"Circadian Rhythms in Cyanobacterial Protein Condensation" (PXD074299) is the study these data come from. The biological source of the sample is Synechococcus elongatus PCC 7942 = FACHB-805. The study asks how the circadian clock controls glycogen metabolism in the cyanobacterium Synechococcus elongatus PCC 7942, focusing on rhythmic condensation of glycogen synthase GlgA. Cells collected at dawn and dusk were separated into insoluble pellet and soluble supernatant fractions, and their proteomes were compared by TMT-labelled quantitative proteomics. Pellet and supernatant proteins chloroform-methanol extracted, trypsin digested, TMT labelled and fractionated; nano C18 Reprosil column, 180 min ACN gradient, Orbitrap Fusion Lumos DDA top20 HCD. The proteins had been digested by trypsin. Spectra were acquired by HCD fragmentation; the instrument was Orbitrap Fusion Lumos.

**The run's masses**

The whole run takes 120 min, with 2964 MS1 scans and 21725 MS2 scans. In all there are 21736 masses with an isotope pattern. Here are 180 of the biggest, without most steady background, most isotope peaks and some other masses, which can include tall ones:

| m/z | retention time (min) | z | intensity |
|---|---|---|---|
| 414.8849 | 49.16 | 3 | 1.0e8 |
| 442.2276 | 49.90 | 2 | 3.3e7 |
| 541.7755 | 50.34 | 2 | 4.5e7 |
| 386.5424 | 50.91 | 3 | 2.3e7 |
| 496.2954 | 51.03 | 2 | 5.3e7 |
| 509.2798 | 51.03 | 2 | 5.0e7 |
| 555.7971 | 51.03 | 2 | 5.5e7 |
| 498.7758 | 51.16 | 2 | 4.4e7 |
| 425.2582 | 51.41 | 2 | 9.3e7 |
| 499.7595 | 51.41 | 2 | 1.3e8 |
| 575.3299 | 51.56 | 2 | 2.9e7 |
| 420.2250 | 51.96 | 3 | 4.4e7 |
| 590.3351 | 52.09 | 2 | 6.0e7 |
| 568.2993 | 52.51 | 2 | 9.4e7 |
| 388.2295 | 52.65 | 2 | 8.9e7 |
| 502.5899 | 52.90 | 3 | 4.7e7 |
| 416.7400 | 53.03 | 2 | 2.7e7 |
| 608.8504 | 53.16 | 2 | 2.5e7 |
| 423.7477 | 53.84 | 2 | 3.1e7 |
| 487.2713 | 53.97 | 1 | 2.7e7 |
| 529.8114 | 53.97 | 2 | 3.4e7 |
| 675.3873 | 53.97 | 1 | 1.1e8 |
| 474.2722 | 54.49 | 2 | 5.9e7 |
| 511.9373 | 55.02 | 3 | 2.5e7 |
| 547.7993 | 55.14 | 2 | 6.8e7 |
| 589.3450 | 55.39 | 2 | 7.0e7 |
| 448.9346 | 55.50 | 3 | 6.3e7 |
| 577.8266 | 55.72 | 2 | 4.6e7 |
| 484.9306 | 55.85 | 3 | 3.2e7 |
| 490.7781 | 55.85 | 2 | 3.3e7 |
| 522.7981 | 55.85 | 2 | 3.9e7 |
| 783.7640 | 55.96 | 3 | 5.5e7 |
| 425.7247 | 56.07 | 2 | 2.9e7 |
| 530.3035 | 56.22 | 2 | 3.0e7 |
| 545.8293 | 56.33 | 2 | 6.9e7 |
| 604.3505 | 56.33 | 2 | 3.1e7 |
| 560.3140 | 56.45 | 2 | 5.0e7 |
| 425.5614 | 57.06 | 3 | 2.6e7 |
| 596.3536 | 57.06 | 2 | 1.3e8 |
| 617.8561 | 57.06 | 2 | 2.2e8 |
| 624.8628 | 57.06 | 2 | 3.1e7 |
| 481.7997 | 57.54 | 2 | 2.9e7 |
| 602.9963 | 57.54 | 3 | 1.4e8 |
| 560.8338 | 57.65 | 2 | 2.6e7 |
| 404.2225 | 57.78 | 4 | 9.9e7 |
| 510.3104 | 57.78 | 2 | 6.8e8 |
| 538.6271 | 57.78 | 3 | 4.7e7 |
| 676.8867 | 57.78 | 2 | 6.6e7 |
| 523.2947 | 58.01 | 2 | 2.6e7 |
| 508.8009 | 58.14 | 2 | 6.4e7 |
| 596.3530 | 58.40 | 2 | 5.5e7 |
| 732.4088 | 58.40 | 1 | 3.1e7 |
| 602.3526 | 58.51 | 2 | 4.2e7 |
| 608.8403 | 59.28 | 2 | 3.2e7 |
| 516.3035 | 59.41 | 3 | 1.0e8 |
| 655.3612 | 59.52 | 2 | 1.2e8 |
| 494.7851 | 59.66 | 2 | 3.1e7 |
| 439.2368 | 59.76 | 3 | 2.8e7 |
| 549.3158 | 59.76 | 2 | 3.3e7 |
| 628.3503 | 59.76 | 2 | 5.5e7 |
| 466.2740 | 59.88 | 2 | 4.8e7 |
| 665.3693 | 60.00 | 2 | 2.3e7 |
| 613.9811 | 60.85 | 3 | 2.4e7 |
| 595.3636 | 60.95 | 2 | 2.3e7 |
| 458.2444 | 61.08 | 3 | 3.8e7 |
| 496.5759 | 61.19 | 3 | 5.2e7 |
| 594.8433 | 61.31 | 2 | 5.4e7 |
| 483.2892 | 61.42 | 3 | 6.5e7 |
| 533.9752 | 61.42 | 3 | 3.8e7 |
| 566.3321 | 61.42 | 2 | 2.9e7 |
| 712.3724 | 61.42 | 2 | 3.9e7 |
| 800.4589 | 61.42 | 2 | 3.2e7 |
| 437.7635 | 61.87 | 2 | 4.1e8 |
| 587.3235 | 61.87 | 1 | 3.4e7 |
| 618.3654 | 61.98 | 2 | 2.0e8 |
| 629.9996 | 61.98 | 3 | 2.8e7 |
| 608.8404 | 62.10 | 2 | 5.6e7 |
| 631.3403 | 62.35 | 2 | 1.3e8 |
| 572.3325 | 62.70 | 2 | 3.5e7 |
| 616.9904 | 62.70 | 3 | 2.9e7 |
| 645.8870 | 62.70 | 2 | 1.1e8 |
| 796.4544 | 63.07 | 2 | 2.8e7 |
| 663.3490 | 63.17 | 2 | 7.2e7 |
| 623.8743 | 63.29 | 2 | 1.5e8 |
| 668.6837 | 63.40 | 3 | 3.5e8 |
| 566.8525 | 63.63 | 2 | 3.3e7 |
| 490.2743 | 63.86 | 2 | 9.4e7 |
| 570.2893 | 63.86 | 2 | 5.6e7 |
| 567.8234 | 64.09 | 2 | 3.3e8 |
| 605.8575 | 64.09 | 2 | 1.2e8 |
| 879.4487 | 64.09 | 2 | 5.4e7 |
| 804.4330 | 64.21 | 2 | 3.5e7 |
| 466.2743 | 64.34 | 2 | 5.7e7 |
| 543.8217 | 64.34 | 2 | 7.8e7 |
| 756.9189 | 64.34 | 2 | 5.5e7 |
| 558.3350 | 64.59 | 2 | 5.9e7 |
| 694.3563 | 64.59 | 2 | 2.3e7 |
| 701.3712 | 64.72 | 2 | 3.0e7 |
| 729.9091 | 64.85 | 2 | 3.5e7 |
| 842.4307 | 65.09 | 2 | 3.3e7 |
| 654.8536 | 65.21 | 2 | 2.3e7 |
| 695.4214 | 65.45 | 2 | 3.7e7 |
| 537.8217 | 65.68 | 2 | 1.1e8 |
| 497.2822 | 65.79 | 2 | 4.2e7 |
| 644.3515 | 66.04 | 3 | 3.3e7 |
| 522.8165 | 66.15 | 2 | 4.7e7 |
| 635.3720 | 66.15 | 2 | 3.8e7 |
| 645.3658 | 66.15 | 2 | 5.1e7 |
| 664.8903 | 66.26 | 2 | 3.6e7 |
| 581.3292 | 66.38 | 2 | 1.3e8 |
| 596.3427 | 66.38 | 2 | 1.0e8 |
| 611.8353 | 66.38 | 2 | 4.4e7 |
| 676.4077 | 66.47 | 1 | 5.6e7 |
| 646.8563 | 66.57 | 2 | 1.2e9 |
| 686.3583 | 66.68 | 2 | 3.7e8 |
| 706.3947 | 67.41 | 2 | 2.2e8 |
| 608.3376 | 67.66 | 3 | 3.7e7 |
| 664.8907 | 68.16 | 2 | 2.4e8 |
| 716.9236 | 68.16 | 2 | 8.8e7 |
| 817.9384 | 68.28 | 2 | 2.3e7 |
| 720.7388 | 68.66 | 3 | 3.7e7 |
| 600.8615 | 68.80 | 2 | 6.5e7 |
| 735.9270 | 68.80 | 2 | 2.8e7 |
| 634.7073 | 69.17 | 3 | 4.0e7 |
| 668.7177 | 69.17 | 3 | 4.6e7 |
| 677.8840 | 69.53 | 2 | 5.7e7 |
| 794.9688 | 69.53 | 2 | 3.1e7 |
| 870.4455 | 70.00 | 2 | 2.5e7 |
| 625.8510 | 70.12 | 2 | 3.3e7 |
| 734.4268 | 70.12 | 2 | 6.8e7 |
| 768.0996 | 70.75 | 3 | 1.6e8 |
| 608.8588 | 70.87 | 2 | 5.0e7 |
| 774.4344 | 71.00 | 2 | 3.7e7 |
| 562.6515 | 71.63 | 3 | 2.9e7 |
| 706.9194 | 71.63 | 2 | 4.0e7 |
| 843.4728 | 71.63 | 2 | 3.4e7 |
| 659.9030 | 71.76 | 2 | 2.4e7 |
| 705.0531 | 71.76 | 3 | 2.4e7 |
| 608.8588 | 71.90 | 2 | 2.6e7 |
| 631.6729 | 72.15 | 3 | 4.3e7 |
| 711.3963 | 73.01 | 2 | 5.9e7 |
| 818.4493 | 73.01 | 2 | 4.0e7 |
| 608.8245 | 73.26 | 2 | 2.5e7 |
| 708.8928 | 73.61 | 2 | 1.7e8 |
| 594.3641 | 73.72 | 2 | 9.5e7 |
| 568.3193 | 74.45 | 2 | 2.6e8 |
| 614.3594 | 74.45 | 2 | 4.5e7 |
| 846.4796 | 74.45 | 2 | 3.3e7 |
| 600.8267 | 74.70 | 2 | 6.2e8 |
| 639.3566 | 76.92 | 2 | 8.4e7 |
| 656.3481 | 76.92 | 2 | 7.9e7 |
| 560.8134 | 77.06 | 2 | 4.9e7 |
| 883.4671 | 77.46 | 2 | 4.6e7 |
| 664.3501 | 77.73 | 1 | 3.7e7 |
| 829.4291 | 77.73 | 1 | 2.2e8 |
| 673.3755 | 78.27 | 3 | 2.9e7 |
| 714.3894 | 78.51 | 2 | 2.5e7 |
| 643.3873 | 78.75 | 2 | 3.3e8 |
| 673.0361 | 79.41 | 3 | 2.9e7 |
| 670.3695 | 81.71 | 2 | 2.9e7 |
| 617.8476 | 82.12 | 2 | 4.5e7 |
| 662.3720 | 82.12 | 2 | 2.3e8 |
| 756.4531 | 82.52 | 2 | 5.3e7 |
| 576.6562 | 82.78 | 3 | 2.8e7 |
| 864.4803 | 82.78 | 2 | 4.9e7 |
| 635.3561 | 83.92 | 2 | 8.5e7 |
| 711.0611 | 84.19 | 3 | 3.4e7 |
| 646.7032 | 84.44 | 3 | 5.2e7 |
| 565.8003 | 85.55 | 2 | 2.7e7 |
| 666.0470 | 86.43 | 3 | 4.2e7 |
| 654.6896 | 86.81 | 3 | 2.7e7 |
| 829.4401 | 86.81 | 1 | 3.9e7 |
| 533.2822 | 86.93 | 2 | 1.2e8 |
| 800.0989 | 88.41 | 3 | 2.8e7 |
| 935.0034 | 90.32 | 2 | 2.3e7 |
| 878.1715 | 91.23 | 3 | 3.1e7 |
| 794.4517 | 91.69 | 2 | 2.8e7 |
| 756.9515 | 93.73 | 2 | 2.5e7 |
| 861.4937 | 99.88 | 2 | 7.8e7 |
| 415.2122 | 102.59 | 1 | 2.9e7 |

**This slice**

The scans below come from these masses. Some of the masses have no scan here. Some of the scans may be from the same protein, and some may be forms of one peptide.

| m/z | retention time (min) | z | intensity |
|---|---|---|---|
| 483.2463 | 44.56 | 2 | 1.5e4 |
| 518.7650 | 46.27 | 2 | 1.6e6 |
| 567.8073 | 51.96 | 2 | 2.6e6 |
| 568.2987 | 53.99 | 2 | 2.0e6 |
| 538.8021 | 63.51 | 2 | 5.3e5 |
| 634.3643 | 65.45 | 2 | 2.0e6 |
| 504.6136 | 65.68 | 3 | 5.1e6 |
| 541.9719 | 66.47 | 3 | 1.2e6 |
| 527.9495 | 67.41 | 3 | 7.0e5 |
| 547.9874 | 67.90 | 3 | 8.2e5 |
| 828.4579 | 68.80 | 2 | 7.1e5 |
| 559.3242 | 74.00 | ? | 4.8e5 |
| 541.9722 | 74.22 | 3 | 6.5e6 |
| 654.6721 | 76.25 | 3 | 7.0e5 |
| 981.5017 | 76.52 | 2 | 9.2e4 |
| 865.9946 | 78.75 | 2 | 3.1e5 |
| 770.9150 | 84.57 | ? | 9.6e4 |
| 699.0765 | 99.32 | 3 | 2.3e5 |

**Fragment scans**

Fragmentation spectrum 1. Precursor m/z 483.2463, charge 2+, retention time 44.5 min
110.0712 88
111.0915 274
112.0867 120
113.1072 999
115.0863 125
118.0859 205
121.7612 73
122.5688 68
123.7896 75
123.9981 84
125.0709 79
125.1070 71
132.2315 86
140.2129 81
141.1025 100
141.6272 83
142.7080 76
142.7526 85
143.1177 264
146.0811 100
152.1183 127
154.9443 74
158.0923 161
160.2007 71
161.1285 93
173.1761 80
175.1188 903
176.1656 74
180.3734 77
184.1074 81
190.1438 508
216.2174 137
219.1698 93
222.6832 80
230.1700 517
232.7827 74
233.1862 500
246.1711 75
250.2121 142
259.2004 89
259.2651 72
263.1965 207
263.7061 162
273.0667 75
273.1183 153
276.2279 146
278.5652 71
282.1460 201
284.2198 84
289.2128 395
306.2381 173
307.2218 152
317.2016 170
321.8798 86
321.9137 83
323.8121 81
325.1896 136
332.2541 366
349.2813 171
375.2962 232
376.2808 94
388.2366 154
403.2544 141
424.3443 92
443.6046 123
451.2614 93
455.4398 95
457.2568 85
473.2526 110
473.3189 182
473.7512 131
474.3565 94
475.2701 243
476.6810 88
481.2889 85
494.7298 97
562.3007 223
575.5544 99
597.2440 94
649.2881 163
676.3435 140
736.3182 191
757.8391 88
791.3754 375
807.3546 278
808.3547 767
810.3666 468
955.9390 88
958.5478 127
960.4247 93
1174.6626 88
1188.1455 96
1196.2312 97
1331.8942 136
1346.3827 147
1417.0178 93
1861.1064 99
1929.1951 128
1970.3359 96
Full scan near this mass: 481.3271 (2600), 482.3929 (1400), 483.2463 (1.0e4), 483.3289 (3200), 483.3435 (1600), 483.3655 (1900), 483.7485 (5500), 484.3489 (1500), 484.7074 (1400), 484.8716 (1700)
Shortlist:
1. (+229.16)-SASSNDR - 0.99
From: 2-isopropylmalate synthase (leuA, Q31NC9)
Fragment ions: {"175.1188": "y1 +R", "649.2881": "y6", "317.2016": "b1 +(+229.16)-S", "388.2366": "b2 +A", "475.2701": "b3 +S", "562.3007": "b4 +S", "676.3435": "b5 +N", "791.3754": "b6 +D", "158.0923": "y1-NH3", "273.1183": "y2-NH3", "457.2568": "b3-H2O", "112.0867": "imm R-NH3", "230.1700": "cleaved tag"}

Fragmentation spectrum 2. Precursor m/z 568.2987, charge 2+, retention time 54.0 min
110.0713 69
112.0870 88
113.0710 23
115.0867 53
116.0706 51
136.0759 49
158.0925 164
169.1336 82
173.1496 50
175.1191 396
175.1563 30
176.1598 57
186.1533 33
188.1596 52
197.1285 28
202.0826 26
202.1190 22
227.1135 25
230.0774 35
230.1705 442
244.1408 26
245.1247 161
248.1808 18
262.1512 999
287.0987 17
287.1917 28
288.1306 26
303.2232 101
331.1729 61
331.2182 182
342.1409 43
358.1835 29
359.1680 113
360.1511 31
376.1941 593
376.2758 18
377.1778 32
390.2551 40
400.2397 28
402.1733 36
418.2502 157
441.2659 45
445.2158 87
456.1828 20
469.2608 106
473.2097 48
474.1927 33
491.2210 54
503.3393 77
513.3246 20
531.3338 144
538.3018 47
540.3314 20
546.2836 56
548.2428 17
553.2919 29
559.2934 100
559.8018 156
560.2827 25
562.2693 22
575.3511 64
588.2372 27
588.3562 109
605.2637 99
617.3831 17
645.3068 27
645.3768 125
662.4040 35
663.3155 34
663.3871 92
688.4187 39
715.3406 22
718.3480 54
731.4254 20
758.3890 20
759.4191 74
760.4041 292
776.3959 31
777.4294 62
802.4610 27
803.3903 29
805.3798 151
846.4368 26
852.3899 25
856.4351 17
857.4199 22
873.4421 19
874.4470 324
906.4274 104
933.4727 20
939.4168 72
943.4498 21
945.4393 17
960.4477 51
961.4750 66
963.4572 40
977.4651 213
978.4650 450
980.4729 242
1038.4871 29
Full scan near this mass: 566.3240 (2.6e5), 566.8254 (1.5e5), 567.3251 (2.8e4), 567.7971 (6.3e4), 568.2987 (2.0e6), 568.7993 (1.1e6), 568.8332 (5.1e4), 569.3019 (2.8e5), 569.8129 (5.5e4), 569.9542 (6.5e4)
Shortlist:
1. (+229.16)-TSLGGNN(+0.98)SR - 0.85
2. (+229.16)-TSLGGN(+0.98)NSR - 0.15
From: Phycobilisome rod linker polypeptide (Synpcc7942_1050, Q31PD9)
Fragment ions (best match): {"175.1191": "y1 +R", "262.1512": "y2 +S", "377.1778": "y3 +N(+0.98)", "491.2210": "y4 +N", "548.2428": "y5 +G", "605.2637": "y6 +G", "718.3480": "y7 +L", "805.3798": "y8 +S", "331.2182": "b1 +(+229.16)-T", "418.2502": "b2 +S", "531.3338": "b3 +L", "588.3562": "b4 +G", "645.3768": "b5 +G", "759.4191": "b6 +N", "874.4470": "b7 +N(+0.98)", "961.4750": "b8 +S", "158.0925": "y1-NH3", "244.1408": "y2-H2O", "245.1247": "y2-NH3", "359.1680": "y3-H2O", "360.1511": "y3-NH3", "473.2097": "y4-H2O", "474.1927": "y4-NH3", "588.2372": "y6-NH3", "400.2397": "b2-H2O", "513.3246": "b3-H2O", "856.4351": "b7-H2O", "857.4199": "b7-NH3", "303.2232": "a1", "390.2551": "a2", "503.3393": "a3", "617.3831": "a5", "731.4254": "a6", "933.4727": "a8", "559.2934": "precursor-H2O++", "202.0826": "int. NN(+0.98)-CO", "230.0774": "int. NN(+0.98)", "287.0987": "int. GNN(+0.98)", "112.0870": "imm R-NH3", "230.1705": "cleaved tag"}

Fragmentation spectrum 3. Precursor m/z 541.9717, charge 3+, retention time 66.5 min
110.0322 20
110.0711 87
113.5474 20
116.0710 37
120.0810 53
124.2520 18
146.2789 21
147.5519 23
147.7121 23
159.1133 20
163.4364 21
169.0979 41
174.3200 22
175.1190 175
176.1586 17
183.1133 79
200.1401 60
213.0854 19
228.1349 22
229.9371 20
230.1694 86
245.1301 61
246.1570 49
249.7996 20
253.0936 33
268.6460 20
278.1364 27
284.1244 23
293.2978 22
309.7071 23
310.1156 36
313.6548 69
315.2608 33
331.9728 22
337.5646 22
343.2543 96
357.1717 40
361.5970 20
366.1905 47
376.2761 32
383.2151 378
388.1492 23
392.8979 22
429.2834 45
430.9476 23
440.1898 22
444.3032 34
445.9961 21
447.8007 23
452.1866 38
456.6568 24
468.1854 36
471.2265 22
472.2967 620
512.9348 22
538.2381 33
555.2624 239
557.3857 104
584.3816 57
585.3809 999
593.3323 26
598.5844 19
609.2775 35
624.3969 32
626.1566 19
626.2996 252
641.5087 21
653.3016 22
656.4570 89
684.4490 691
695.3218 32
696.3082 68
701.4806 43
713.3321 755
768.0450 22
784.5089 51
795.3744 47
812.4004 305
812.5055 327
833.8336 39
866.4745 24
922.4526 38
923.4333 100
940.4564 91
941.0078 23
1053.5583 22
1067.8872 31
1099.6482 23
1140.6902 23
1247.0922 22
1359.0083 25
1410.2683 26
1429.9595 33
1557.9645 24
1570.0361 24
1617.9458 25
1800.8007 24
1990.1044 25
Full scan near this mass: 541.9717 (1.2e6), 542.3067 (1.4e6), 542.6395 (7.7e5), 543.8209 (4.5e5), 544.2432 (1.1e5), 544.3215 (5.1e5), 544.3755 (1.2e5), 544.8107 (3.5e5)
Shortlist:
1. (+229.16)-LELVQVSAGDHAR - 0.99
From: 2-isopropylmalate synthase (leuA, Q31NC9)
Fragment ions: {"175.1190": "y1 +R", "246.1570": "y2 +A", "383.2151": "y3 +H", "555.2624": "y5 +GD", "278.1364": "y5++", "626.2996": "y6 +A", "313.6548": "y6++", "713.3321": "y7 +S", "357.1717": "y7++", "812.4004": "y8 +V", "940.4564": "y9 +Q", "343.2543": "b1 +(+229.16)-L", "472.2967": "b2 +E", "585.3809": "b3 +L", "684.4490": "b4 +V", "812.5055": "b5 +Q", "366.1905": "y3-NH3", "538.2381": "y5-NH3", "609.2775": "y6-NH3", "695.3218": "y7-H2O", "696.3082": "y7-NH3", "795.3744": "y8-NH3", "922.4526": "y9-H2O", "923.4333": "y9-NH3", "315.2608": "a1", "444.3032": "a2", "557.3857": "a3", "656.4570": "a4", "784.5089": "a5", "200.1401": "int. VQ-CO", "228.1349": "int. VQ", "253.0936": "int. DH", "310.1156": "int. GDH", "110.0711": "imm H", "230.1694": "cleaved tag"}

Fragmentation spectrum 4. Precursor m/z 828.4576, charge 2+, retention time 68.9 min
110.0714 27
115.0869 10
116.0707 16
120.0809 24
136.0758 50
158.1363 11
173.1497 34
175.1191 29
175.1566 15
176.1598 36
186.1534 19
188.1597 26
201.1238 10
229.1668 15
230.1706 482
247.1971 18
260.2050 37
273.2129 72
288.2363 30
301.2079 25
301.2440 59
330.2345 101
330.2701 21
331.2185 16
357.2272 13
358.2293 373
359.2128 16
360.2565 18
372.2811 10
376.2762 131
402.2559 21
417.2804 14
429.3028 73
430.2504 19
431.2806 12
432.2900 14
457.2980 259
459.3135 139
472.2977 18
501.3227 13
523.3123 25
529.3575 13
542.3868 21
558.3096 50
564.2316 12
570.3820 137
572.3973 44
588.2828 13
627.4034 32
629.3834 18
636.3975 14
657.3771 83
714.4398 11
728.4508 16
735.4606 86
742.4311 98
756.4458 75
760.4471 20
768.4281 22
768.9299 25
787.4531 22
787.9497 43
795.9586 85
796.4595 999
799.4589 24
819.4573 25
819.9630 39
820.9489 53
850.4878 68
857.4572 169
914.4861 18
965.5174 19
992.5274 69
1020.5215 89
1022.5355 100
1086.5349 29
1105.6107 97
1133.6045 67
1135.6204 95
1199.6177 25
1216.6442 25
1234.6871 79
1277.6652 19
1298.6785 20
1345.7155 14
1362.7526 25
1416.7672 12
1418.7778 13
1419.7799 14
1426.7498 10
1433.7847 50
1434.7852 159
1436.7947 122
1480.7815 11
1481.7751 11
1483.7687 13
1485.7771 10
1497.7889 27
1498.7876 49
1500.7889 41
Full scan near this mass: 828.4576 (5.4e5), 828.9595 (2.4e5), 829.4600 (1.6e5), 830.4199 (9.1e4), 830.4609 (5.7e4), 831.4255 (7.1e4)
Shortlist:
1. (+229.16)-QVLGN(+0.98)DYIM(+15.99)K(+229.16) - 0.99
From: Phycobilisome rod linker polypeptide (Synpcc7942_1050, Q31PD9)
Fragment ions: {"376.2762": "y1 +K(+229.16)", "523.3123": "y2 +M(+15.99)", "636.3975": "y3 +I", "799.4589": "y4 +Y", "914.4861": "y5 +D", "1086.5349": "y7 +GN(+0.98)", "1199.6177": "y8 +L", "1298.6785": "y9 +V", "358.2293": "b1 +(+229.16)-Q", "457.2980": "b2 +V", "570.3820": "b3 +L", "627.4034": "b4 +G", "742.4311": "b5 +N(+0.98)", "857.4572": "b6 +D", "1020.5215": "b7 +Y", "1133.6045": "b8 +I", "459.3135": "y2-CH4SO", "572.3973": "y3-CH4SO", "735.4606": "y4-CH4SO", "850.4878": "y5-CH4SO", "965.5174": "y6-CH4SO", "1022.5355": "y7-CH4SO", "1135.6204": "y8-CH4SO", "1234.6871": "y9-CH4SO", "1216.6442": "b9-CH4SO", "330.2345": "a1", "429.3028": "a2", "542.3868": "a3", "714.4398": "a5", "992.5274": "a7", "1105.6107": "a8", "796.4595": "precursor-CH4SO++", "819.4573": "precursor-H2O++", "136.0758": "imm Y", "230.1706": "cleaved tag", "819.9630": "precursor-H2O++ 13C"}

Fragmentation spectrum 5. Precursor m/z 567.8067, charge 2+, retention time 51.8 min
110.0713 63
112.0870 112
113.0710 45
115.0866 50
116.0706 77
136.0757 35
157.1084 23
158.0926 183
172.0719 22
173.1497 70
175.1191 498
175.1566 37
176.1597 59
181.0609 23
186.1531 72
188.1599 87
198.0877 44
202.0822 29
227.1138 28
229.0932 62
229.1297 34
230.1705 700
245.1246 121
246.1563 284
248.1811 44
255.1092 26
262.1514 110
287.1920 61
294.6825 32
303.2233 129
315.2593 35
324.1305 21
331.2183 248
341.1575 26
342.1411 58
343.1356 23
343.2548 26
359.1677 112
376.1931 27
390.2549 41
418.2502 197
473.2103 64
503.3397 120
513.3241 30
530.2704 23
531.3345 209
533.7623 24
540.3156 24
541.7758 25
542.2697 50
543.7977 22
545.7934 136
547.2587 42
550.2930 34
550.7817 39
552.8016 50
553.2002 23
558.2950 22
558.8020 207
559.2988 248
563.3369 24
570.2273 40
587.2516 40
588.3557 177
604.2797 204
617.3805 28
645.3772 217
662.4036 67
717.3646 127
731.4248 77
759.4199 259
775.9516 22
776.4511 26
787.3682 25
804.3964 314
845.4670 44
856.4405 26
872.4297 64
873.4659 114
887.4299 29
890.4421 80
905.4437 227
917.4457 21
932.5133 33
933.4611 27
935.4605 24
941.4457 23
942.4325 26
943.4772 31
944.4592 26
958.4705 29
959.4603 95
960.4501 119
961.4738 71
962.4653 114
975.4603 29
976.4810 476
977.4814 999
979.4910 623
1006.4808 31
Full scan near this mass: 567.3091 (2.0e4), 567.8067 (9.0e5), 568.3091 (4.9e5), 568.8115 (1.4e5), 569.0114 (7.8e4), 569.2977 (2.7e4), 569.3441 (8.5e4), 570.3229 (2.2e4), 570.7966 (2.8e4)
Compared with scan 2, the neutral mass is about 0.98 Da lighter. The peaks in common include scan 2's b1, b2, b3, b4, b5, b6, y1 and y2. Shifted by that mass: scan 2's b7 to 873.4659, y3 to 376.1931, y5 to 547.2587, y6 to 604.2797, y7 to 717.3646.
Shortlist:
1. (+229.16)-TSLGGNNSR - 0.99
From: Phycobilisome rod linker polypeptide (Synpcc7942_1050, Q31PD9)
Fragment ions: {"175.1191": "y1 +R", "262.1514": "y2 +S", "376.1931": "y3 +N", "547.2587": "y5 +GN", "604.2797": "y6 +G", "717.3646": "y7 +L", "804.3964": "y8 +S", "331.2183": "b1 +(+229.16)-T", "418.2502": "b2 +S", "531.3345": "b3 +L", "588.3557": "b4 +G", "645.3772": "b5 +G", "759.4199": "b6 +N", "873.4659": "b7 +N", "157.1084": "y1-H2O", "158.0926": "y1-NH3", "245.1246": "y2-NH3", "359.1677": "y3-NH3", "473.2103": "y4-NH3", "587.2516": "y6-NH3", "787.3682": "y8-NH3", "513.3241": "b3-H2O", "856.4405": "b7-NH3", "943.4772": "b8-NH3", "303.2233": "a1", "390.2549": "a2", "503.3397": "a3", "617.3805": "a5", "731.4248": "a6", "845.4670": "a7", "558.8020": "precursor-H2O++", "559.2988": "precursor-NH3++", "229.0932": "int. GGN", "343.1356": "int. GGNN", "112.0870": "imm R-NH3", "230.1705": "cleaved tag"}

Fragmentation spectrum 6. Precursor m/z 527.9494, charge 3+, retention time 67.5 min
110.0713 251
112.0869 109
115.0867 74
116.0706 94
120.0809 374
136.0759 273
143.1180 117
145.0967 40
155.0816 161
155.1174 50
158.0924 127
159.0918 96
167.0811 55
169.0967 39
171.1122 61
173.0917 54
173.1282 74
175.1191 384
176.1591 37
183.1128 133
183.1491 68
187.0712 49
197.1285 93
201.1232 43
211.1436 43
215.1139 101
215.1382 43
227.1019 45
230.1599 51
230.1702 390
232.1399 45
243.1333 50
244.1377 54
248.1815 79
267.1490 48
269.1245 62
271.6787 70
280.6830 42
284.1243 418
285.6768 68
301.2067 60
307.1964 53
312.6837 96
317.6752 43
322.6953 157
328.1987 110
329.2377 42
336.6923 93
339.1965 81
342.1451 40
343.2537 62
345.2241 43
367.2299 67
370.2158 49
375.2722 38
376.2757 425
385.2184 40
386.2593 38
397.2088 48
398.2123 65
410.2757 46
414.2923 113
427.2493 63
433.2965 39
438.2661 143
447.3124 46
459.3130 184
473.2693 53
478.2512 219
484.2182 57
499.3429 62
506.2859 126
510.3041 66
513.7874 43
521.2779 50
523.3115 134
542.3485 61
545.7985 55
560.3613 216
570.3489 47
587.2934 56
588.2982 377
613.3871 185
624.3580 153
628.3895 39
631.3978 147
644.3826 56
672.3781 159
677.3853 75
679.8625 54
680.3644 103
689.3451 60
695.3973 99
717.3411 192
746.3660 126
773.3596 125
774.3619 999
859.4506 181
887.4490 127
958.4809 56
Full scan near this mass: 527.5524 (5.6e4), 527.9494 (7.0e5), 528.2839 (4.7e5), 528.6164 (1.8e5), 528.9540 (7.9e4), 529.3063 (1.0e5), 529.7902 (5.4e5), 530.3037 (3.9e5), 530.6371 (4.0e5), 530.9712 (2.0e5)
Shortlist:
1. (+229.16)-GWDEGIATM(+15.99)K(+229.16) - 0.99
From: Peptidyl-prolyl cis-trans isomerase (Synpcc7942_2354, Q31KN5)
Fragment ions: {"376.2757": "y1 +K(+229.16)", "523.3115": "y2 +M(+15.99)", "624.3580": "y3 +T", "312.6837": "y3++", "695.3973": "y4 +A", "473.2693": "b2 +(+229.16)-GW", "588.2982": "b3 +D", "717.3411": "b4 +E", "774.3619": "b5 +G", "887.4490": "b6 +I", "958.4809": "b7 +A", "459.3130": "y2-CH4SO", "506.2859": "y2-NH3", "560.3613": "y3-CH4SO", "280.6830": "y3-CH4SO++", "631.3978": "y4-CH4SO", "677.3853": "y4-H2O", "339.1965": "y4-H2O++", "689.3451": "a4", "746.3660": "a5", "859.4506": "a6", "159.0918": "imm W", "230.1702": "cleaved tag"}

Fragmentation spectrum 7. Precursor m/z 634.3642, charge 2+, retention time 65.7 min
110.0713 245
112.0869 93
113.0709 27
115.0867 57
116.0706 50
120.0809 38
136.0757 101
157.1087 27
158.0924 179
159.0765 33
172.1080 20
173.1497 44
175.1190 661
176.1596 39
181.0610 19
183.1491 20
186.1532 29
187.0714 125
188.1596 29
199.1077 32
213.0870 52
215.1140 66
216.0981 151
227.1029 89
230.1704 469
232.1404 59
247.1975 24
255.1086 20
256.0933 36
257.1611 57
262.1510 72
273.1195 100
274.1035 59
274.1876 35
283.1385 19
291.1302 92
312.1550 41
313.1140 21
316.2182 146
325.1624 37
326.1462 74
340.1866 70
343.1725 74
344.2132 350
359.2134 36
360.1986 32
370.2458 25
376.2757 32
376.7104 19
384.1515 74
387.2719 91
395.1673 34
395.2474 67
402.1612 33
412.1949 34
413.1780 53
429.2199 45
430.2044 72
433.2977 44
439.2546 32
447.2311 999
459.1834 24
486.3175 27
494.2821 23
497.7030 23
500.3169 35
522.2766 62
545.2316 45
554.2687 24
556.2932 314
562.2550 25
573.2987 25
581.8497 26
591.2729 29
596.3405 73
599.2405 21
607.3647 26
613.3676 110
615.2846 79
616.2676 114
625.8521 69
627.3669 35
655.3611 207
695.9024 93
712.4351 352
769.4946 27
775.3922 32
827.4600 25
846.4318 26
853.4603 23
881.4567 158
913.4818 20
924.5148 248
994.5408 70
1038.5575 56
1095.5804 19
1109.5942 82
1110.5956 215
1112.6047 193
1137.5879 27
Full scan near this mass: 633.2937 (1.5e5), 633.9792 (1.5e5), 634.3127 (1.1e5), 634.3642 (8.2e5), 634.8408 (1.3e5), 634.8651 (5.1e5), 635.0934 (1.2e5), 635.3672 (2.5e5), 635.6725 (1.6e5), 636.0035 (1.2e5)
Shortlist:
1. (+229.16)-NPDVPELVR - 0.99
From: Argininosuccinate lyase (argH, Q8GIS1)
Fragment ions: {"175.1190": "y1 +R", "274.1876": "y2 +V", "387.2719": "y3 +L", "613.3676": "y5 +PE", "712.4351": "y6 +V", "827.4600": "y7 +D", "924.5148": "y8 +P", "344.2132": "b1 +(+229.16)-N", "556.2932": "b3 +PD", "655.3611": "b4 +V", "881.4567": "b6 +PE", "994.5408": "b7 +L", "157.1087": "y1-H2O", "158.0924": "y1-NH3", "257.1611": "y2-NH3", "370.2458": "y3-NH3", "596.3405": "y5-NH3", "316.2182": "a1", "627.3669": "a4", "853.4603": "a6", "625.8521": "precursor-NH3++", "312.1550": "int. PDV", "340.1866": "int. PEL", "439.2546": "int. VPEL", "112.0869": "imm R-NH3", "230.1704": "cleaved tag"}

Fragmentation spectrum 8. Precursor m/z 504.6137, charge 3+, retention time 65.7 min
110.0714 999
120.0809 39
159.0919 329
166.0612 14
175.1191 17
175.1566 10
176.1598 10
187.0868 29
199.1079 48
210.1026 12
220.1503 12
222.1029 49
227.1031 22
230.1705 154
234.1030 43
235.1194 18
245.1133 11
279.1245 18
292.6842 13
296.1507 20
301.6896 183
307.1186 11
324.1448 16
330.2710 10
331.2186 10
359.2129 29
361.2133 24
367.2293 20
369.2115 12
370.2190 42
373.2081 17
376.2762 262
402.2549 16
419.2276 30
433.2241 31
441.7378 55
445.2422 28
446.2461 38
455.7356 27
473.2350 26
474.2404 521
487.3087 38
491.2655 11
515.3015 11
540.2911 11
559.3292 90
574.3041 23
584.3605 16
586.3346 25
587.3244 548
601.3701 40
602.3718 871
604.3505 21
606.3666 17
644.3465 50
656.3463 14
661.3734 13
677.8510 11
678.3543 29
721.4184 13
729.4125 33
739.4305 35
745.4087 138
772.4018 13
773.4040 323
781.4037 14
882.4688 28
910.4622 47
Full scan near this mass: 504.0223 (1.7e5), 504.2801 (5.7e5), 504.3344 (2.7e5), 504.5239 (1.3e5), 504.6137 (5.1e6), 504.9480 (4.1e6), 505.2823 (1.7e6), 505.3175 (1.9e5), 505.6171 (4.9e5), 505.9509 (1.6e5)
Shortlist:
1. (+229.16)-EDIWHPEK(+229.16) - 0.99
From: Catalase-peroxidase (katG, Q31MN3)
Fragment ions: {"376.2762": "y1 +K(+229.16)", "602.3718": "y3 +PE", "301.6896": "y3++", "739.4305": "y4 +H", "370.2190": "y4++", "359.2129": "b1 +(+229.16)-E", "474.2404": "b2 +D", "587.3244": "b3 +I", "773.4040": "b4 +W", "910.4622": "b5 +H", "455.7356": "b5++", "487.3087": "y2-H2O", "584.3605": "y3-H2O", "292.6842": "y3-H2O++", "721.4184": "y4-H2O", "361.2133": "y4-H2O++", "331.2186": "a1", "446.2461": "a2", "559.3292": "a3", "745.4087": "a4", "882.4688": "a5", "199.1079": "int. PE-CO", "227.1031": "int. PE", "235.1194": "int. HP", "296.1507": "int. WH-CO", "324.1448": "int. WH", "110.0714": "imm H", "159.0919": "imm W", "230.1705": "cleaved tag"}

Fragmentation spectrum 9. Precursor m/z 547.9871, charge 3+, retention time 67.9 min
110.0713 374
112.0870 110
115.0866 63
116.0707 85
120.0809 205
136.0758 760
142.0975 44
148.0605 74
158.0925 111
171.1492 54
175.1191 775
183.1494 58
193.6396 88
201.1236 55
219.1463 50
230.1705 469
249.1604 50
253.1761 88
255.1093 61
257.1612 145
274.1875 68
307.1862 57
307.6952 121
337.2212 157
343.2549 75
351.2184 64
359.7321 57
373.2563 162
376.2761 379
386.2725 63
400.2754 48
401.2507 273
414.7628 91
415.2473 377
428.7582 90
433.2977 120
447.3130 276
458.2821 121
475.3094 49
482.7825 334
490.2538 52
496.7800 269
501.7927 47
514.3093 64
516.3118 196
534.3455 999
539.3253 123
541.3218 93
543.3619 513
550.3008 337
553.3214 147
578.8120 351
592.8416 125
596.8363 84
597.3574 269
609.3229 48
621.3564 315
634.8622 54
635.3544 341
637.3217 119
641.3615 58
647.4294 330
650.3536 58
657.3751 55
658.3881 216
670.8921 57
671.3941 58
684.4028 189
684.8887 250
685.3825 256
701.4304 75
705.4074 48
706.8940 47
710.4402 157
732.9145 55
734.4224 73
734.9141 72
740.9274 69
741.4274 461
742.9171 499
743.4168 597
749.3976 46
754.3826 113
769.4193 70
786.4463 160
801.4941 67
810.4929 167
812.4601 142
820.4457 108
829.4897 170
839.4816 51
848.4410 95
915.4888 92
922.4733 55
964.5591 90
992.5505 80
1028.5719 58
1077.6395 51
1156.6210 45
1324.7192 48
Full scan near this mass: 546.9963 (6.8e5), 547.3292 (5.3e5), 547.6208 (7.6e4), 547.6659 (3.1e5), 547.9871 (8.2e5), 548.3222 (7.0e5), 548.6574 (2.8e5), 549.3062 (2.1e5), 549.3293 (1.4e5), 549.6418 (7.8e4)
Shortlist:
1. (+229.16)-IDRLEQDGIVVR - 0.99
From: Transcriptional regulator, MarR family (Synpcc7942_1159, Q31P30)
Fragment ions: {"175.1191": "y1 +R", "274.1875": "y2 +V", "373.2563": "y3 +V", "543.3619": "y5 +GI", "658.3881": "y6 +D", "786.4463": "y7 +Q", "915.4888": "y8 +E", "1028.5719": "y9 +L", "592.8416": "y10++ +R", "650.3536": "y11++ +D", "343.2549": "b1 +(+229.16)-I", "458.2821": "b2 +D", "307.6952": "b3++ +R", "428.7582": "b5++ +LE", "550.3008": "b7++ +QD", "1156.6210": "b8 +G", "578.8120": "b8++", "635.3544": "b9++ +I", "684.8887": "b10++ +V", "734.4224": "b11++ +V", "158.0925": "y1-NH3", "257.1612": "y2-NH3", "641.3615": "y6-NH3", "769.4193": "y7-NH3", "597.3574": "b3-NH3", "710.4402": "b4-NH3", "839.4816": "b5-NH3", "112.0870": "imm R-NH3", "230.1705": "cleaved tag", "685.3825": "b10++ 13C", "734.9141": "b11++ 13C"}
Probable second peptide in the scan: (+229.16)-RFPAQYLSAK(+229.16)/3 at m/z 547.00, with y1 376.2761, y2 447.3130, y3 534.3455, y4 647.4294, b4 701.4304, y5 810.4929, b5 829.4897, b6 992.5505

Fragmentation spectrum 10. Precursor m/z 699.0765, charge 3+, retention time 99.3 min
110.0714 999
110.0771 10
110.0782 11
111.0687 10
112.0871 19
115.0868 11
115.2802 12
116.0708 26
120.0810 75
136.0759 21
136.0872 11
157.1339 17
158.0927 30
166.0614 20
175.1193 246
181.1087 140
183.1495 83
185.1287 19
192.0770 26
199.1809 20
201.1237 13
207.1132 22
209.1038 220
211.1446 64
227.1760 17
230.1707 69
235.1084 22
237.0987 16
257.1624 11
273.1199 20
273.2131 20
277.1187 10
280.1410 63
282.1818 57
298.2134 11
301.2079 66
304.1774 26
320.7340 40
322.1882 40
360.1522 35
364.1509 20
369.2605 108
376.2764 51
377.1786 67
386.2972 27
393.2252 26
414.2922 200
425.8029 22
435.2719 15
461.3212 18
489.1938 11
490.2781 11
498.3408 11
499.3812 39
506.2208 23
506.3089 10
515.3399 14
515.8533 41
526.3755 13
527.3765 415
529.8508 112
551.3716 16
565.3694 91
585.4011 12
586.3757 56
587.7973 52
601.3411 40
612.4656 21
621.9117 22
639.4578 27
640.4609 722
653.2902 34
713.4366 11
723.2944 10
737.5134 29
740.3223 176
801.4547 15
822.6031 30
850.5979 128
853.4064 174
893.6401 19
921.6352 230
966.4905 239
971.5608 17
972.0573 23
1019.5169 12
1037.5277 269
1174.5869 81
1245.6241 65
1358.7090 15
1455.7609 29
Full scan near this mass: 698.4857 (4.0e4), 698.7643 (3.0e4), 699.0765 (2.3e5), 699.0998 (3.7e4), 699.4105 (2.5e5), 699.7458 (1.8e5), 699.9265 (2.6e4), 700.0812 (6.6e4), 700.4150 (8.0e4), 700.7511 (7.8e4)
Shortlist:
1. (+229.16)-ALILPIAHALISFESDR - 0.99
From: Prephenate dehydratase (pheA, Q31PV8)
Fragment ions: {"175.1193": "y1 +R", "377.1786": "y3 +SD", "506.2208": "y4 +E", "653.2902": "y5 +F", "740.3223": "y6 +S", "853.4064": "y7 +I", "966.4905": "y8 +L", "1037.5277": "y9 +A", "1174.5869": "y10 +H", "587.7973": "y10++", "1245.6241": "y11 +A", "1358.7090": "y12 +I", "1455.7609": "y13 +P", "301.2079": "b1 +(+229.16)-A", "414.2922": "b2 +L", "527.3765": "b3 +I", "640.4609": "b4 +L", "737.5134": "b5 +P", "850.5979": "b6 +I", "921.6352": "b7 +A", "529.8508": "b8++ +H", "565.3694": "b9++ +A", "621.9117": "b10++ +L", "158.0927": "y1-NH3", "273.1199": "y2-NH3", "360.1522": "y3-NH3", "489.1938": "y4-NH3", "723.2944": "y6-NH3", "1019.5169": "y9-H2O", "273.2131": "a1", "386.2972": "a2", "499.3812": "a3", "612.4656": "a4", "822.6031": "a6", "893.6401": "a7", "157.1339": "int. IA-CO", "181.1087": "int. AH-CO", "183.1495": "int. LP-CO", "185.1287": "int. IA", "199.1809": "int. LI-CO", "201.1237": "int. IS", "207.1132": "int. SF-CO", "209.1038": "int. AH", "211.1446": "int. LP", "227.1760": "int. LI", "235.1084": "int. SF", "277.1187": "int. FE", "280.1410": "int. AHA", "282.1818": "int. PIA", "298.2134": "int. ALI", "322.1882": "int. IAH", "364.1509": "int. SFE", "393.2252": "int. IAHA", "435.2719": "int. HALI", "490.2781": "int. PIAHA", "110.0714": "imm H", "112.0871": "imm R-NH3", "120.0810": "imm F", "230.1707": "cleaved tag"}

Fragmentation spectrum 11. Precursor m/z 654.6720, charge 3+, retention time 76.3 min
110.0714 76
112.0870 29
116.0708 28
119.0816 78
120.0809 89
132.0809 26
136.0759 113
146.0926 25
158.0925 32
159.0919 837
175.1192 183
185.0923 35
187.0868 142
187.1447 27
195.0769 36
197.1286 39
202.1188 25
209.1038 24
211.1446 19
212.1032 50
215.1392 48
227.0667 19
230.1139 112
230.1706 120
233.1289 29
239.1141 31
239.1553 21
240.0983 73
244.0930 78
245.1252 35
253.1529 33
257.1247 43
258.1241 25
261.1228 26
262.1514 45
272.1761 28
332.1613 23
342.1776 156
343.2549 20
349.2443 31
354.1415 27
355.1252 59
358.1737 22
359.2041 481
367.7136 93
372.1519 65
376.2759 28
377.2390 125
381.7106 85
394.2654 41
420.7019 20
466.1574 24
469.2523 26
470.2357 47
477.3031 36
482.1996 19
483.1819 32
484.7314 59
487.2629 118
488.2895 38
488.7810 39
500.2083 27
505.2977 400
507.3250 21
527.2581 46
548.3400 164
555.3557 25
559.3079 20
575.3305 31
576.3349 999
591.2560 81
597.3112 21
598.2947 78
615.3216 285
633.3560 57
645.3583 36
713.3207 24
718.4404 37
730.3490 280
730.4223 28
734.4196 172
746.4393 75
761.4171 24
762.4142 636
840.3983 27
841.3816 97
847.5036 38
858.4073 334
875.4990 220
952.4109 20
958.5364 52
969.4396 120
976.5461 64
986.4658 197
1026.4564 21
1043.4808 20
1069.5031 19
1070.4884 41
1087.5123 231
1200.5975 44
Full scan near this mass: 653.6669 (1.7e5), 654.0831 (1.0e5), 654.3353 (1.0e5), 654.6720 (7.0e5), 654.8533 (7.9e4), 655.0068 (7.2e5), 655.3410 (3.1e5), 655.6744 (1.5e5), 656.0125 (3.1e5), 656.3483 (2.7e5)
Shortlist:
1. (+229.16)-FQAWLTQQDQQPSR - 0.99
From: Prephenate dehydratase (pheA, Q31PV8)
Fragment ions: {"175.1192": "y1 +R", "262.1514": "y2 +S", "359.2041": "y3 +P", "487.2629": "y4 +Q", "615.3216": "y5 +Q", "730.3490": "y6 +D", "858.4073": "y7 +Q", "986.4658": "y8 +Q", "1087.5123": "y9 +T", "1200.5975": "y10 +L", "377.2390": "b1 +(+229.16)-F", "505.2977": "b2 +Q", "576.3349": "b3 +A", "762.4142": "b4 +W", "875.4990": "b5 +L", "976.5461": "b6 +T", "158.0925": "y1-NH3", "245.1252": "y2-NH3", "342.1776": "y3-NH3", "469.2523": "y4-H2O", "470.2357": "y4-NH3", "597.3112": "y5-H2O", "598.2947": "y5-NH3", "713.3207": "y6-NH3", "840.3983": "y7-H2O", "841.3816": "y7-NH3", "420.7019": "y7-H2O++", "969.4396": "y8-NH3", "484.7314": "y8-H2O++", "1069.5031": "y9-H2O", "1070.4884": "y9-NH3", "559.3079": "b3-NH3", "958.5364": "b6-H2O", "349.2443": "a1", "477.3031": "a2", "548.3400": "a3", "734.4196": "a4", "847.5036": "a5", "185.0923": "int. PS", "187.1447": "int. LT-CO", "197.1286": "int. LT-H2O", "202.1188": "int. TQ-CO", "212.1032": "int. TQ-H2O", "215.1392": "int. LT", "230.1139": "int. TQ", "244.0930": "int. QD", "257.1247": "int. QQ", "258.1241": "int. AW", "358.1737": "int. TQQ", "372.1519": "int. QQD", "500.2083": "int. QQDQ", "112.0870": "imm R-NH3", "120.0809": "imm F", "159.0919": "imm W", "230.1706": "cleaved tag"}

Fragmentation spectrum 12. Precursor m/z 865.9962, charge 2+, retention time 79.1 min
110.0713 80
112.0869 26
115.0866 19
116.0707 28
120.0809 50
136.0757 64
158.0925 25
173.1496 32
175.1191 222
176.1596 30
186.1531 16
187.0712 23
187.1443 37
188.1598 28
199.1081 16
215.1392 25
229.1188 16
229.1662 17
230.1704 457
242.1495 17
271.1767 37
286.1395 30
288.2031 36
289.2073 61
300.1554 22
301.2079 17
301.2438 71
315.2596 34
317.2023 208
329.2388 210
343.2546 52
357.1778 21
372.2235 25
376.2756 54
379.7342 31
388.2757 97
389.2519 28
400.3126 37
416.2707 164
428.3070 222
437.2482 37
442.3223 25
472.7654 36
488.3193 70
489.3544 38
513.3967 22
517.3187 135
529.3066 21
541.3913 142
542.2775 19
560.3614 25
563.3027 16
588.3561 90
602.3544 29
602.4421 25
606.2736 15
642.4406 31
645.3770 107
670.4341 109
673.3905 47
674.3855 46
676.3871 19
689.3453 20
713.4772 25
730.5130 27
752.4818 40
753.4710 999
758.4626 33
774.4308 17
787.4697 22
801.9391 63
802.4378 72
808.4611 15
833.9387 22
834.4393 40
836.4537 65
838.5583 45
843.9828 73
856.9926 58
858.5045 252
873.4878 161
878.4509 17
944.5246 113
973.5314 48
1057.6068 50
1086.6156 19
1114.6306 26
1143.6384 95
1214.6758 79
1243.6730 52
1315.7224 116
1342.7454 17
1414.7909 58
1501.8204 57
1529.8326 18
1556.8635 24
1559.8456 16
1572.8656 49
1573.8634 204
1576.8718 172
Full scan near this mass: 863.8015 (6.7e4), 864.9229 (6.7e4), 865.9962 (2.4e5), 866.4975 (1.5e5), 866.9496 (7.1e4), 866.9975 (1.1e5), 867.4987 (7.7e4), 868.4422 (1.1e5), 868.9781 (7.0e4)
Shortlist:
1. (+229.16)-SVTAGIDAIGEVTIR - 0.99
From: 2-isopropylmalate synthase (leuA, Q31NC9)
Fragment ions: {"175.1191": "y1 +R", "288.2031": "y2 +I", "389.2519": "y3 +T", "488.3193": "y4 +V", "674.3855": "y6 +GE", "787.4697": "y7 +I", "858.5045": "y8 +A", "973.5314": "y9 +D", "1086.6156": "y10 +I", "1143.6384": "y11 +G", "1214.6758": "y12 +A", "1315.7224": "y13 +T", "1414.7909": "y14 +V", "317.2023": "b1 +(+229.16)-S", "416.2707": "b2 +V", "517.3187": "b3 +T", "588.3561": "b4 +A", "645.3770": "b5 +G", "758.4626": "b6 +I", "873.4878": "b7 +D", "944.5246": "b8 +A", "1057.6068": "b9 +I", "1114.6306": "b10 +G", "1243.6730": "b11 +E", "1342.7454": "b12 +V", "1556.8635": "b14 +TI", "158.0925": "y1-NH3", "271.1767": "y2-NH3", "372.2235": "y3-NH3", "289.2073": "a1", "388.2757": "a2", "560.3614": "a4", "856.9926": "precursor-H2O++", "242.1495": "int. AGI", "286.1395": "int. GID", "300.1554": "int. IDA", "357.1778": "int. AGID", "112.0869": "imm R-NH3", "230.1704": "cleaved tag"}

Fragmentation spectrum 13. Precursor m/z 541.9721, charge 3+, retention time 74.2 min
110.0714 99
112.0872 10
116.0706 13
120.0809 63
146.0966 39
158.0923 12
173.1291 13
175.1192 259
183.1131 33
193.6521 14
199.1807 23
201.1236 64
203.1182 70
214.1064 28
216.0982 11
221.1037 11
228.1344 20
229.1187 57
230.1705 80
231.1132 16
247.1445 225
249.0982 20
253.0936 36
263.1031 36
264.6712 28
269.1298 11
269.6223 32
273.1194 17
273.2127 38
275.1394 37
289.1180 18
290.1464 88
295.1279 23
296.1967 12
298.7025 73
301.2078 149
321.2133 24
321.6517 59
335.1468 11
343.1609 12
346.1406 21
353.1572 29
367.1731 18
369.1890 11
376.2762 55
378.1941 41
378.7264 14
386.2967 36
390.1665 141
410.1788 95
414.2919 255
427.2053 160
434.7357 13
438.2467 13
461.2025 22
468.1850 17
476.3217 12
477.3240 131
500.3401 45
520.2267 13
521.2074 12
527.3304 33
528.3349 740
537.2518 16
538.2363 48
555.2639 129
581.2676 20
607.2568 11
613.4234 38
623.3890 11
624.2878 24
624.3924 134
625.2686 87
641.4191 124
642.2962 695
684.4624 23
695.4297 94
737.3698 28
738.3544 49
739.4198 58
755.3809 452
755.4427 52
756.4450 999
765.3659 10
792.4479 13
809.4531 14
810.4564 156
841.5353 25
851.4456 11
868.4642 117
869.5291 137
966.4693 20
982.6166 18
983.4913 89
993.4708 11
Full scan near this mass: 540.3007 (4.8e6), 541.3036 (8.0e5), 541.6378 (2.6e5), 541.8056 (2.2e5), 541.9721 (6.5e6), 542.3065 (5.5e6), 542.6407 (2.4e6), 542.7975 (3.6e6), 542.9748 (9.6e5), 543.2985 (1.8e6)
Shortlist:
1. (+229.16)-ALNLDILSQHDR - 0.99
From: Catalase-peroxidase (katG, Q31MN3)
Fragment ions: {"175.1192": "y1 +R", "290.1464": "y2 +D", "427.2053": "y3 +H", "214.1064": "y3++", "555.2639": "y4 +Q", "642.2962": "y5 +S", "321.6517": "y5++", "755.3809": "y6 +L", "378.1941": "y6++", "868.4642": "y7 +I", "434.7357": "y7++", "983.4913": "y8 +D", "301.2078": "b1 +(+229.16)-A", "414.2919": "b2 +L", "528.3349": "b3 +N", "641.4191": "b4 +L", "756.4450": "b5 +D", "869.5291": "b6 +I", "982.6166": "b7 +L", "158.0923": "y1-NH3", "273.1194": "y2-NH3", "410.1788": "y3-NH3", "537.2518": "y4-H2O", "538.2363": "y4-NH3", "269.1298": "y4-H2O++", "269.6223": "y4-NH3++", "624.2878": "y5-H2O", "625.2686": "y5-NH3", "737.3698": "y6-H2O", "738.3544": "y6-NH3", "369.1890": "y6-H2O++", "851.4456": "y7-NH3", "966.4693": "y8-NH3", "624.3924": "b4-NH3", "739.4198": "b5-NH3", "273.2127": "a1", "386.2967": "a2", "500.3401": "a3", "613.4234": "a4", "841.5353": "a6", "173.1291": "int. LS-CO", "183.1131": "int. LS-H2O", "201.1236": "int. LS", "216.0982": "int. SQ", "228.1344": "int. LN", "229.1187": "int. LD", "253.0936": "int. HD", "335.1468": "int. SQH-H2O", "343.1609": "int. NLD", "353.1572": "int. SQH", "468.1850": "int. SQHD", "110.0714": "imm H", "112.0872": "imm R-NH3", "230.1705": "cleaved tag"}

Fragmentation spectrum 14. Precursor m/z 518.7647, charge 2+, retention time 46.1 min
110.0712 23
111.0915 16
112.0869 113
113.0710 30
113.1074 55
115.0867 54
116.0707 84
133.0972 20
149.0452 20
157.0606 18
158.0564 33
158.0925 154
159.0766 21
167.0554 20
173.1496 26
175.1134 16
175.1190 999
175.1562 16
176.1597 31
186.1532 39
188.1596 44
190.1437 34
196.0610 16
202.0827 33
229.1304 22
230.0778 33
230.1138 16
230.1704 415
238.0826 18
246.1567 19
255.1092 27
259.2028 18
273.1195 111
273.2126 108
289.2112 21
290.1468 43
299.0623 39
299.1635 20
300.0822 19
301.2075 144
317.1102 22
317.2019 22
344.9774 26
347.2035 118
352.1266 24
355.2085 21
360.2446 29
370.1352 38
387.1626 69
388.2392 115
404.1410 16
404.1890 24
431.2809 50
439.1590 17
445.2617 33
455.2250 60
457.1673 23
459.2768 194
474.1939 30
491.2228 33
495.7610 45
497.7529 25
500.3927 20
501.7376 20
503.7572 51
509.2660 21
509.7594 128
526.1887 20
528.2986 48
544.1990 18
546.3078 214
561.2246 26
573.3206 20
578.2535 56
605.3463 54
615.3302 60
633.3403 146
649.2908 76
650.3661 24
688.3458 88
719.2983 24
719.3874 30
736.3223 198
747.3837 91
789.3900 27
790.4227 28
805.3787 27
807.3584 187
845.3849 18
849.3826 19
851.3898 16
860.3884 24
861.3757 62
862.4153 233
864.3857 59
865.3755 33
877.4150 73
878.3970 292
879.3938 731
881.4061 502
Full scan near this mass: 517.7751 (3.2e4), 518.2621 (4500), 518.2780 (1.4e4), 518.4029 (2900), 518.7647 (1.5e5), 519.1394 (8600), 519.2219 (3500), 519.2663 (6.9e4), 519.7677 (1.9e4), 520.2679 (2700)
Relative to scan 1, the neutral mass is about 71.04 Da heavier. Recurring here: scan 1's y1 and y6. Moved by the same mass: scan 1's b1 to 388.2392 (b2 here), b2 to 459.2768 (b3 here), b3 to 546.3078 (b4 here), b4 to 633.3403 (b5 here), b5 to 747.3837 (b6 here).
Shortlist:
1. (+229.16)-ASASSNDR - 0.99
From: 2-isopropylmalate synthase (leuA, Q31NC9)
Fragment ions: {"175.1190": "y1 +R", "290.1468": "y2 +D", "404.1890": "y3 +N", "491.2228": "y4 +S", "578.2535": "y5 +S", "649.2908": "y6 +A", "736.3223": "y7 +S", "301.2075": "b1 +(+229.16)-A", "388.2392": "b2 +S", "459.2768": "b3 +A", "546.3078": "b4 +S", "633.3403": "b5 +S", "747.3837": "b6 +N", "862.4153": "b7 +D", "158.0925": "y1-NH3", "273.1195": "y2-NH3", "387.1626": "y3-NH3", "474.1939": "y4-NH3", "561.2246": "y5-NH3", "719.2983": "y7-NH3", "528.2986": "b4-H2O", "615.3302": "b5-H2O", "845.3849": "b7-NH3", "273.2126": "a1", "360.2446": "a2", "431.2809": "a3", "605.3463": "a5", "719.3874": "a6", "509.7594": "precursor-H2O++", "159.0766": "int. SA", "202.0827": "int. SN", "230.0778": "int. ND", "317.1102": "int. SND", "404.1410": "int. SSND", "112.0869": "imm R-NH3", "230.1704": "cleaved tag"}
Probable second peptide in the scan: (+229.16)-SQQDTAR/2 at m/z 517.78, with y2 246.1567, y3 347.2035, b2 445.2617, b3 573.3206, b4 688.3458, b5 789.3900

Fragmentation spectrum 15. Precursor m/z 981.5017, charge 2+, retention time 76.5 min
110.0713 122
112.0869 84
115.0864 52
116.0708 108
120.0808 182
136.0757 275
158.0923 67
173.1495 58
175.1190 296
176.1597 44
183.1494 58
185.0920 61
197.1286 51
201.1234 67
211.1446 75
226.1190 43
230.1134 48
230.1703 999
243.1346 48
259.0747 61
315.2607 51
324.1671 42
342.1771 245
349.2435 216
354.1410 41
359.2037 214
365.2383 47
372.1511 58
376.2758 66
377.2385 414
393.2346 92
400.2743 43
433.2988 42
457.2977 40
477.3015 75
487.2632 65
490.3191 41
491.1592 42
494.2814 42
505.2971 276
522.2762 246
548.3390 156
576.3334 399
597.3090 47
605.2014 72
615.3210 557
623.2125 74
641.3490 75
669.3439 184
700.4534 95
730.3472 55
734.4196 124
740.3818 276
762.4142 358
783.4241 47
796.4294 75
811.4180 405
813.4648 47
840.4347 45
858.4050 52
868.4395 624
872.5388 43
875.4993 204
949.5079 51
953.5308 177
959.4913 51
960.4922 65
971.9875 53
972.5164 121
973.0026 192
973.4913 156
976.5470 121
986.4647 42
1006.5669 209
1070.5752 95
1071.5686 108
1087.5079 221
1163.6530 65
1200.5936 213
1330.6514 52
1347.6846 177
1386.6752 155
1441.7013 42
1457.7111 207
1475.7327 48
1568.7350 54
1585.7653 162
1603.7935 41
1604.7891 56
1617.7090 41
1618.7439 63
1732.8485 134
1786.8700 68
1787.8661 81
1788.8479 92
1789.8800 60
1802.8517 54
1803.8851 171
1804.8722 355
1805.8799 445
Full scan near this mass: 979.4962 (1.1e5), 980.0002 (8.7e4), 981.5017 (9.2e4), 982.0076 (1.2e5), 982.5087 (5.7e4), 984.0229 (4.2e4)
The same neutral mass as scan 11, in a different charge state and at about the same time. Shared peaks include that scan's y3, y4, y5, y6, y7, y8, y9 and y10.
Shortlist:
1. (+229.16)-FQAWLTQQDQQPSR - 0.99
From: Prephenate dehydratase (pheA, Q31PV8)
Fragment ions: {"175.1190": "y1 +R", "359.2037": "y3 +PS", "487.2632": "y4 +Q", "615.3210": "y5 +Q", "730.3472": "y6 +D", "858.4050": "y7 +Q", "986.4647": "y8 +Q", "1087.5079": "y9 +T", "1200.5936": "y10 +L", "1386.6752": "y11 +W", "1457.7111": "y12 +A", "1585.7653": "y13 +Q", "377.2385": "b1 +(+229.16)-F", "505.2971": "b2 +Q", "576.3334": "b3 +A", "762.4142": "b4 +W", "875.4993": "b5 +L", "976.5470": "b6 +T", "1347.6846": "b9 +QQD", "1603.7935": "b11 +QQ", "158.0923": "y1-NH3", "342.1771": "y3-NH3", "597.3090": "y5-H2O", "1568.7350": "y13-NH3", "1330.6514": "b9-NH3", "349.2435": "a1", "477.3015": "a2", "548.3390": "a3", "734.4196": "a4", "185.0920": "int. PS", "226.1190": "int. QP", "230.1134": "int. TQ", "372.1511": "int. QQD", "112.0869": "imm R-NH3", "120.0808": "imm F", "230.1703": "cleaved tag", "1604.7891": "b11 13C"}

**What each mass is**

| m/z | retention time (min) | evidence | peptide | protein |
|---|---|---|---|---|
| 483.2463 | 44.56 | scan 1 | (+229.16)-SASSNDR | leuA |
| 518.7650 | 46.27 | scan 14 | (+229.16)-ASASSNDR | leuA |
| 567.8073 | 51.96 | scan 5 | (+229.16)-TSLGGNNSR | Phycobilisome rod linker polypeptide (Q31PD9) |
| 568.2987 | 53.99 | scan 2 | (+229.16)-TSLGGNN(+0.98)SR (site uncertain) | Phycobilisome rod linker polypeptide (Q31PD9) |
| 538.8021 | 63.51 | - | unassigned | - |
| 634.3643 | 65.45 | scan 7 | (+229.16)-NPDVPELVR | argH |
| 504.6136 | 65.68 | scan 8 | (+229.16)-EDIWHPEK(+229.16) | katG |
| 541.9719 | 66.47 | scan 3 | (+229.16)-LELVQVSAGDHAR | leuA |
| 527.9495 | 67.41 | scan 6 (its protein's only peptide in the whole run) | (+229.16)-GWDEGIATM(+15.99)K(+229.16) | Peptidyl-prolyl cis-trans isomerase (Q31KN5) (rests on one peptide) |
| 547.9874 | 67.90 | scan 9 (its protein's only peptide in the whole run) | (+229.16)-IDRLEQDGIVVR | Transcriptional regulator, MarR family (Q31P30) (rests on one peptide) |
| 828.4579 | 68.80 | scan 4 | (+229.16)-QVLGN(+0.98)DYIM(+15.99)K(+229.16) | Phycobilisome rod linker polypeptide (Q31PD9) |
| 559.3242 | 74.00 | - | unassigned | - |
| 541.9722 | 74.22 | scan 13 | (+229.16)-ALNLDILSQHDR | katG |
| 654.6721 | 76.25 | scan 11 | (+229.16)-FQAWLTQQDQQPSR | pheA |
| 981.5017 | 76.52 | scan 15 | (+229.16)-FQAWLTQQDQQPSR | pheA |
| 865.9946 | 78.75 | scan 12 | (+229.16)-SVTAGIDAIGEVTIR | leuA |
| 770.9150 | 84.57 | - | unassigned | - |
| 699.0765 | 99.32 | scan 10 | (+229.16)-ALILPIAHALISFESDR | pheA |

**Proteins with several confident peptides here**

- Scans 1, 3, 12 and 14: 4 peptides of 2-isopropylmalate synthase (leuA, Q31NC9). These scans cover residues 2-9, 411-423 and 472-486 of its 540 residues.
- Scans 2, 4 and 5: 2 peptides of Phycobilisome rod linker polypeptide (Synpcc7942_1050, Q31PD9). These scans cover residues 42-51 and 181-189 of its 289 residues.
- Scans 8 and 13: 2 peptides of Catalase-peroxidase (katG, Q31MN3). These scans cover residues 29-40 and 175-182 of its 720 residues.
- Scans 10, 11 and 15: 2 peptides of Prephenate dehydratase (pheA, Q31PV8). These scans cover residues 23-36 and 88-104 of its 291 residues.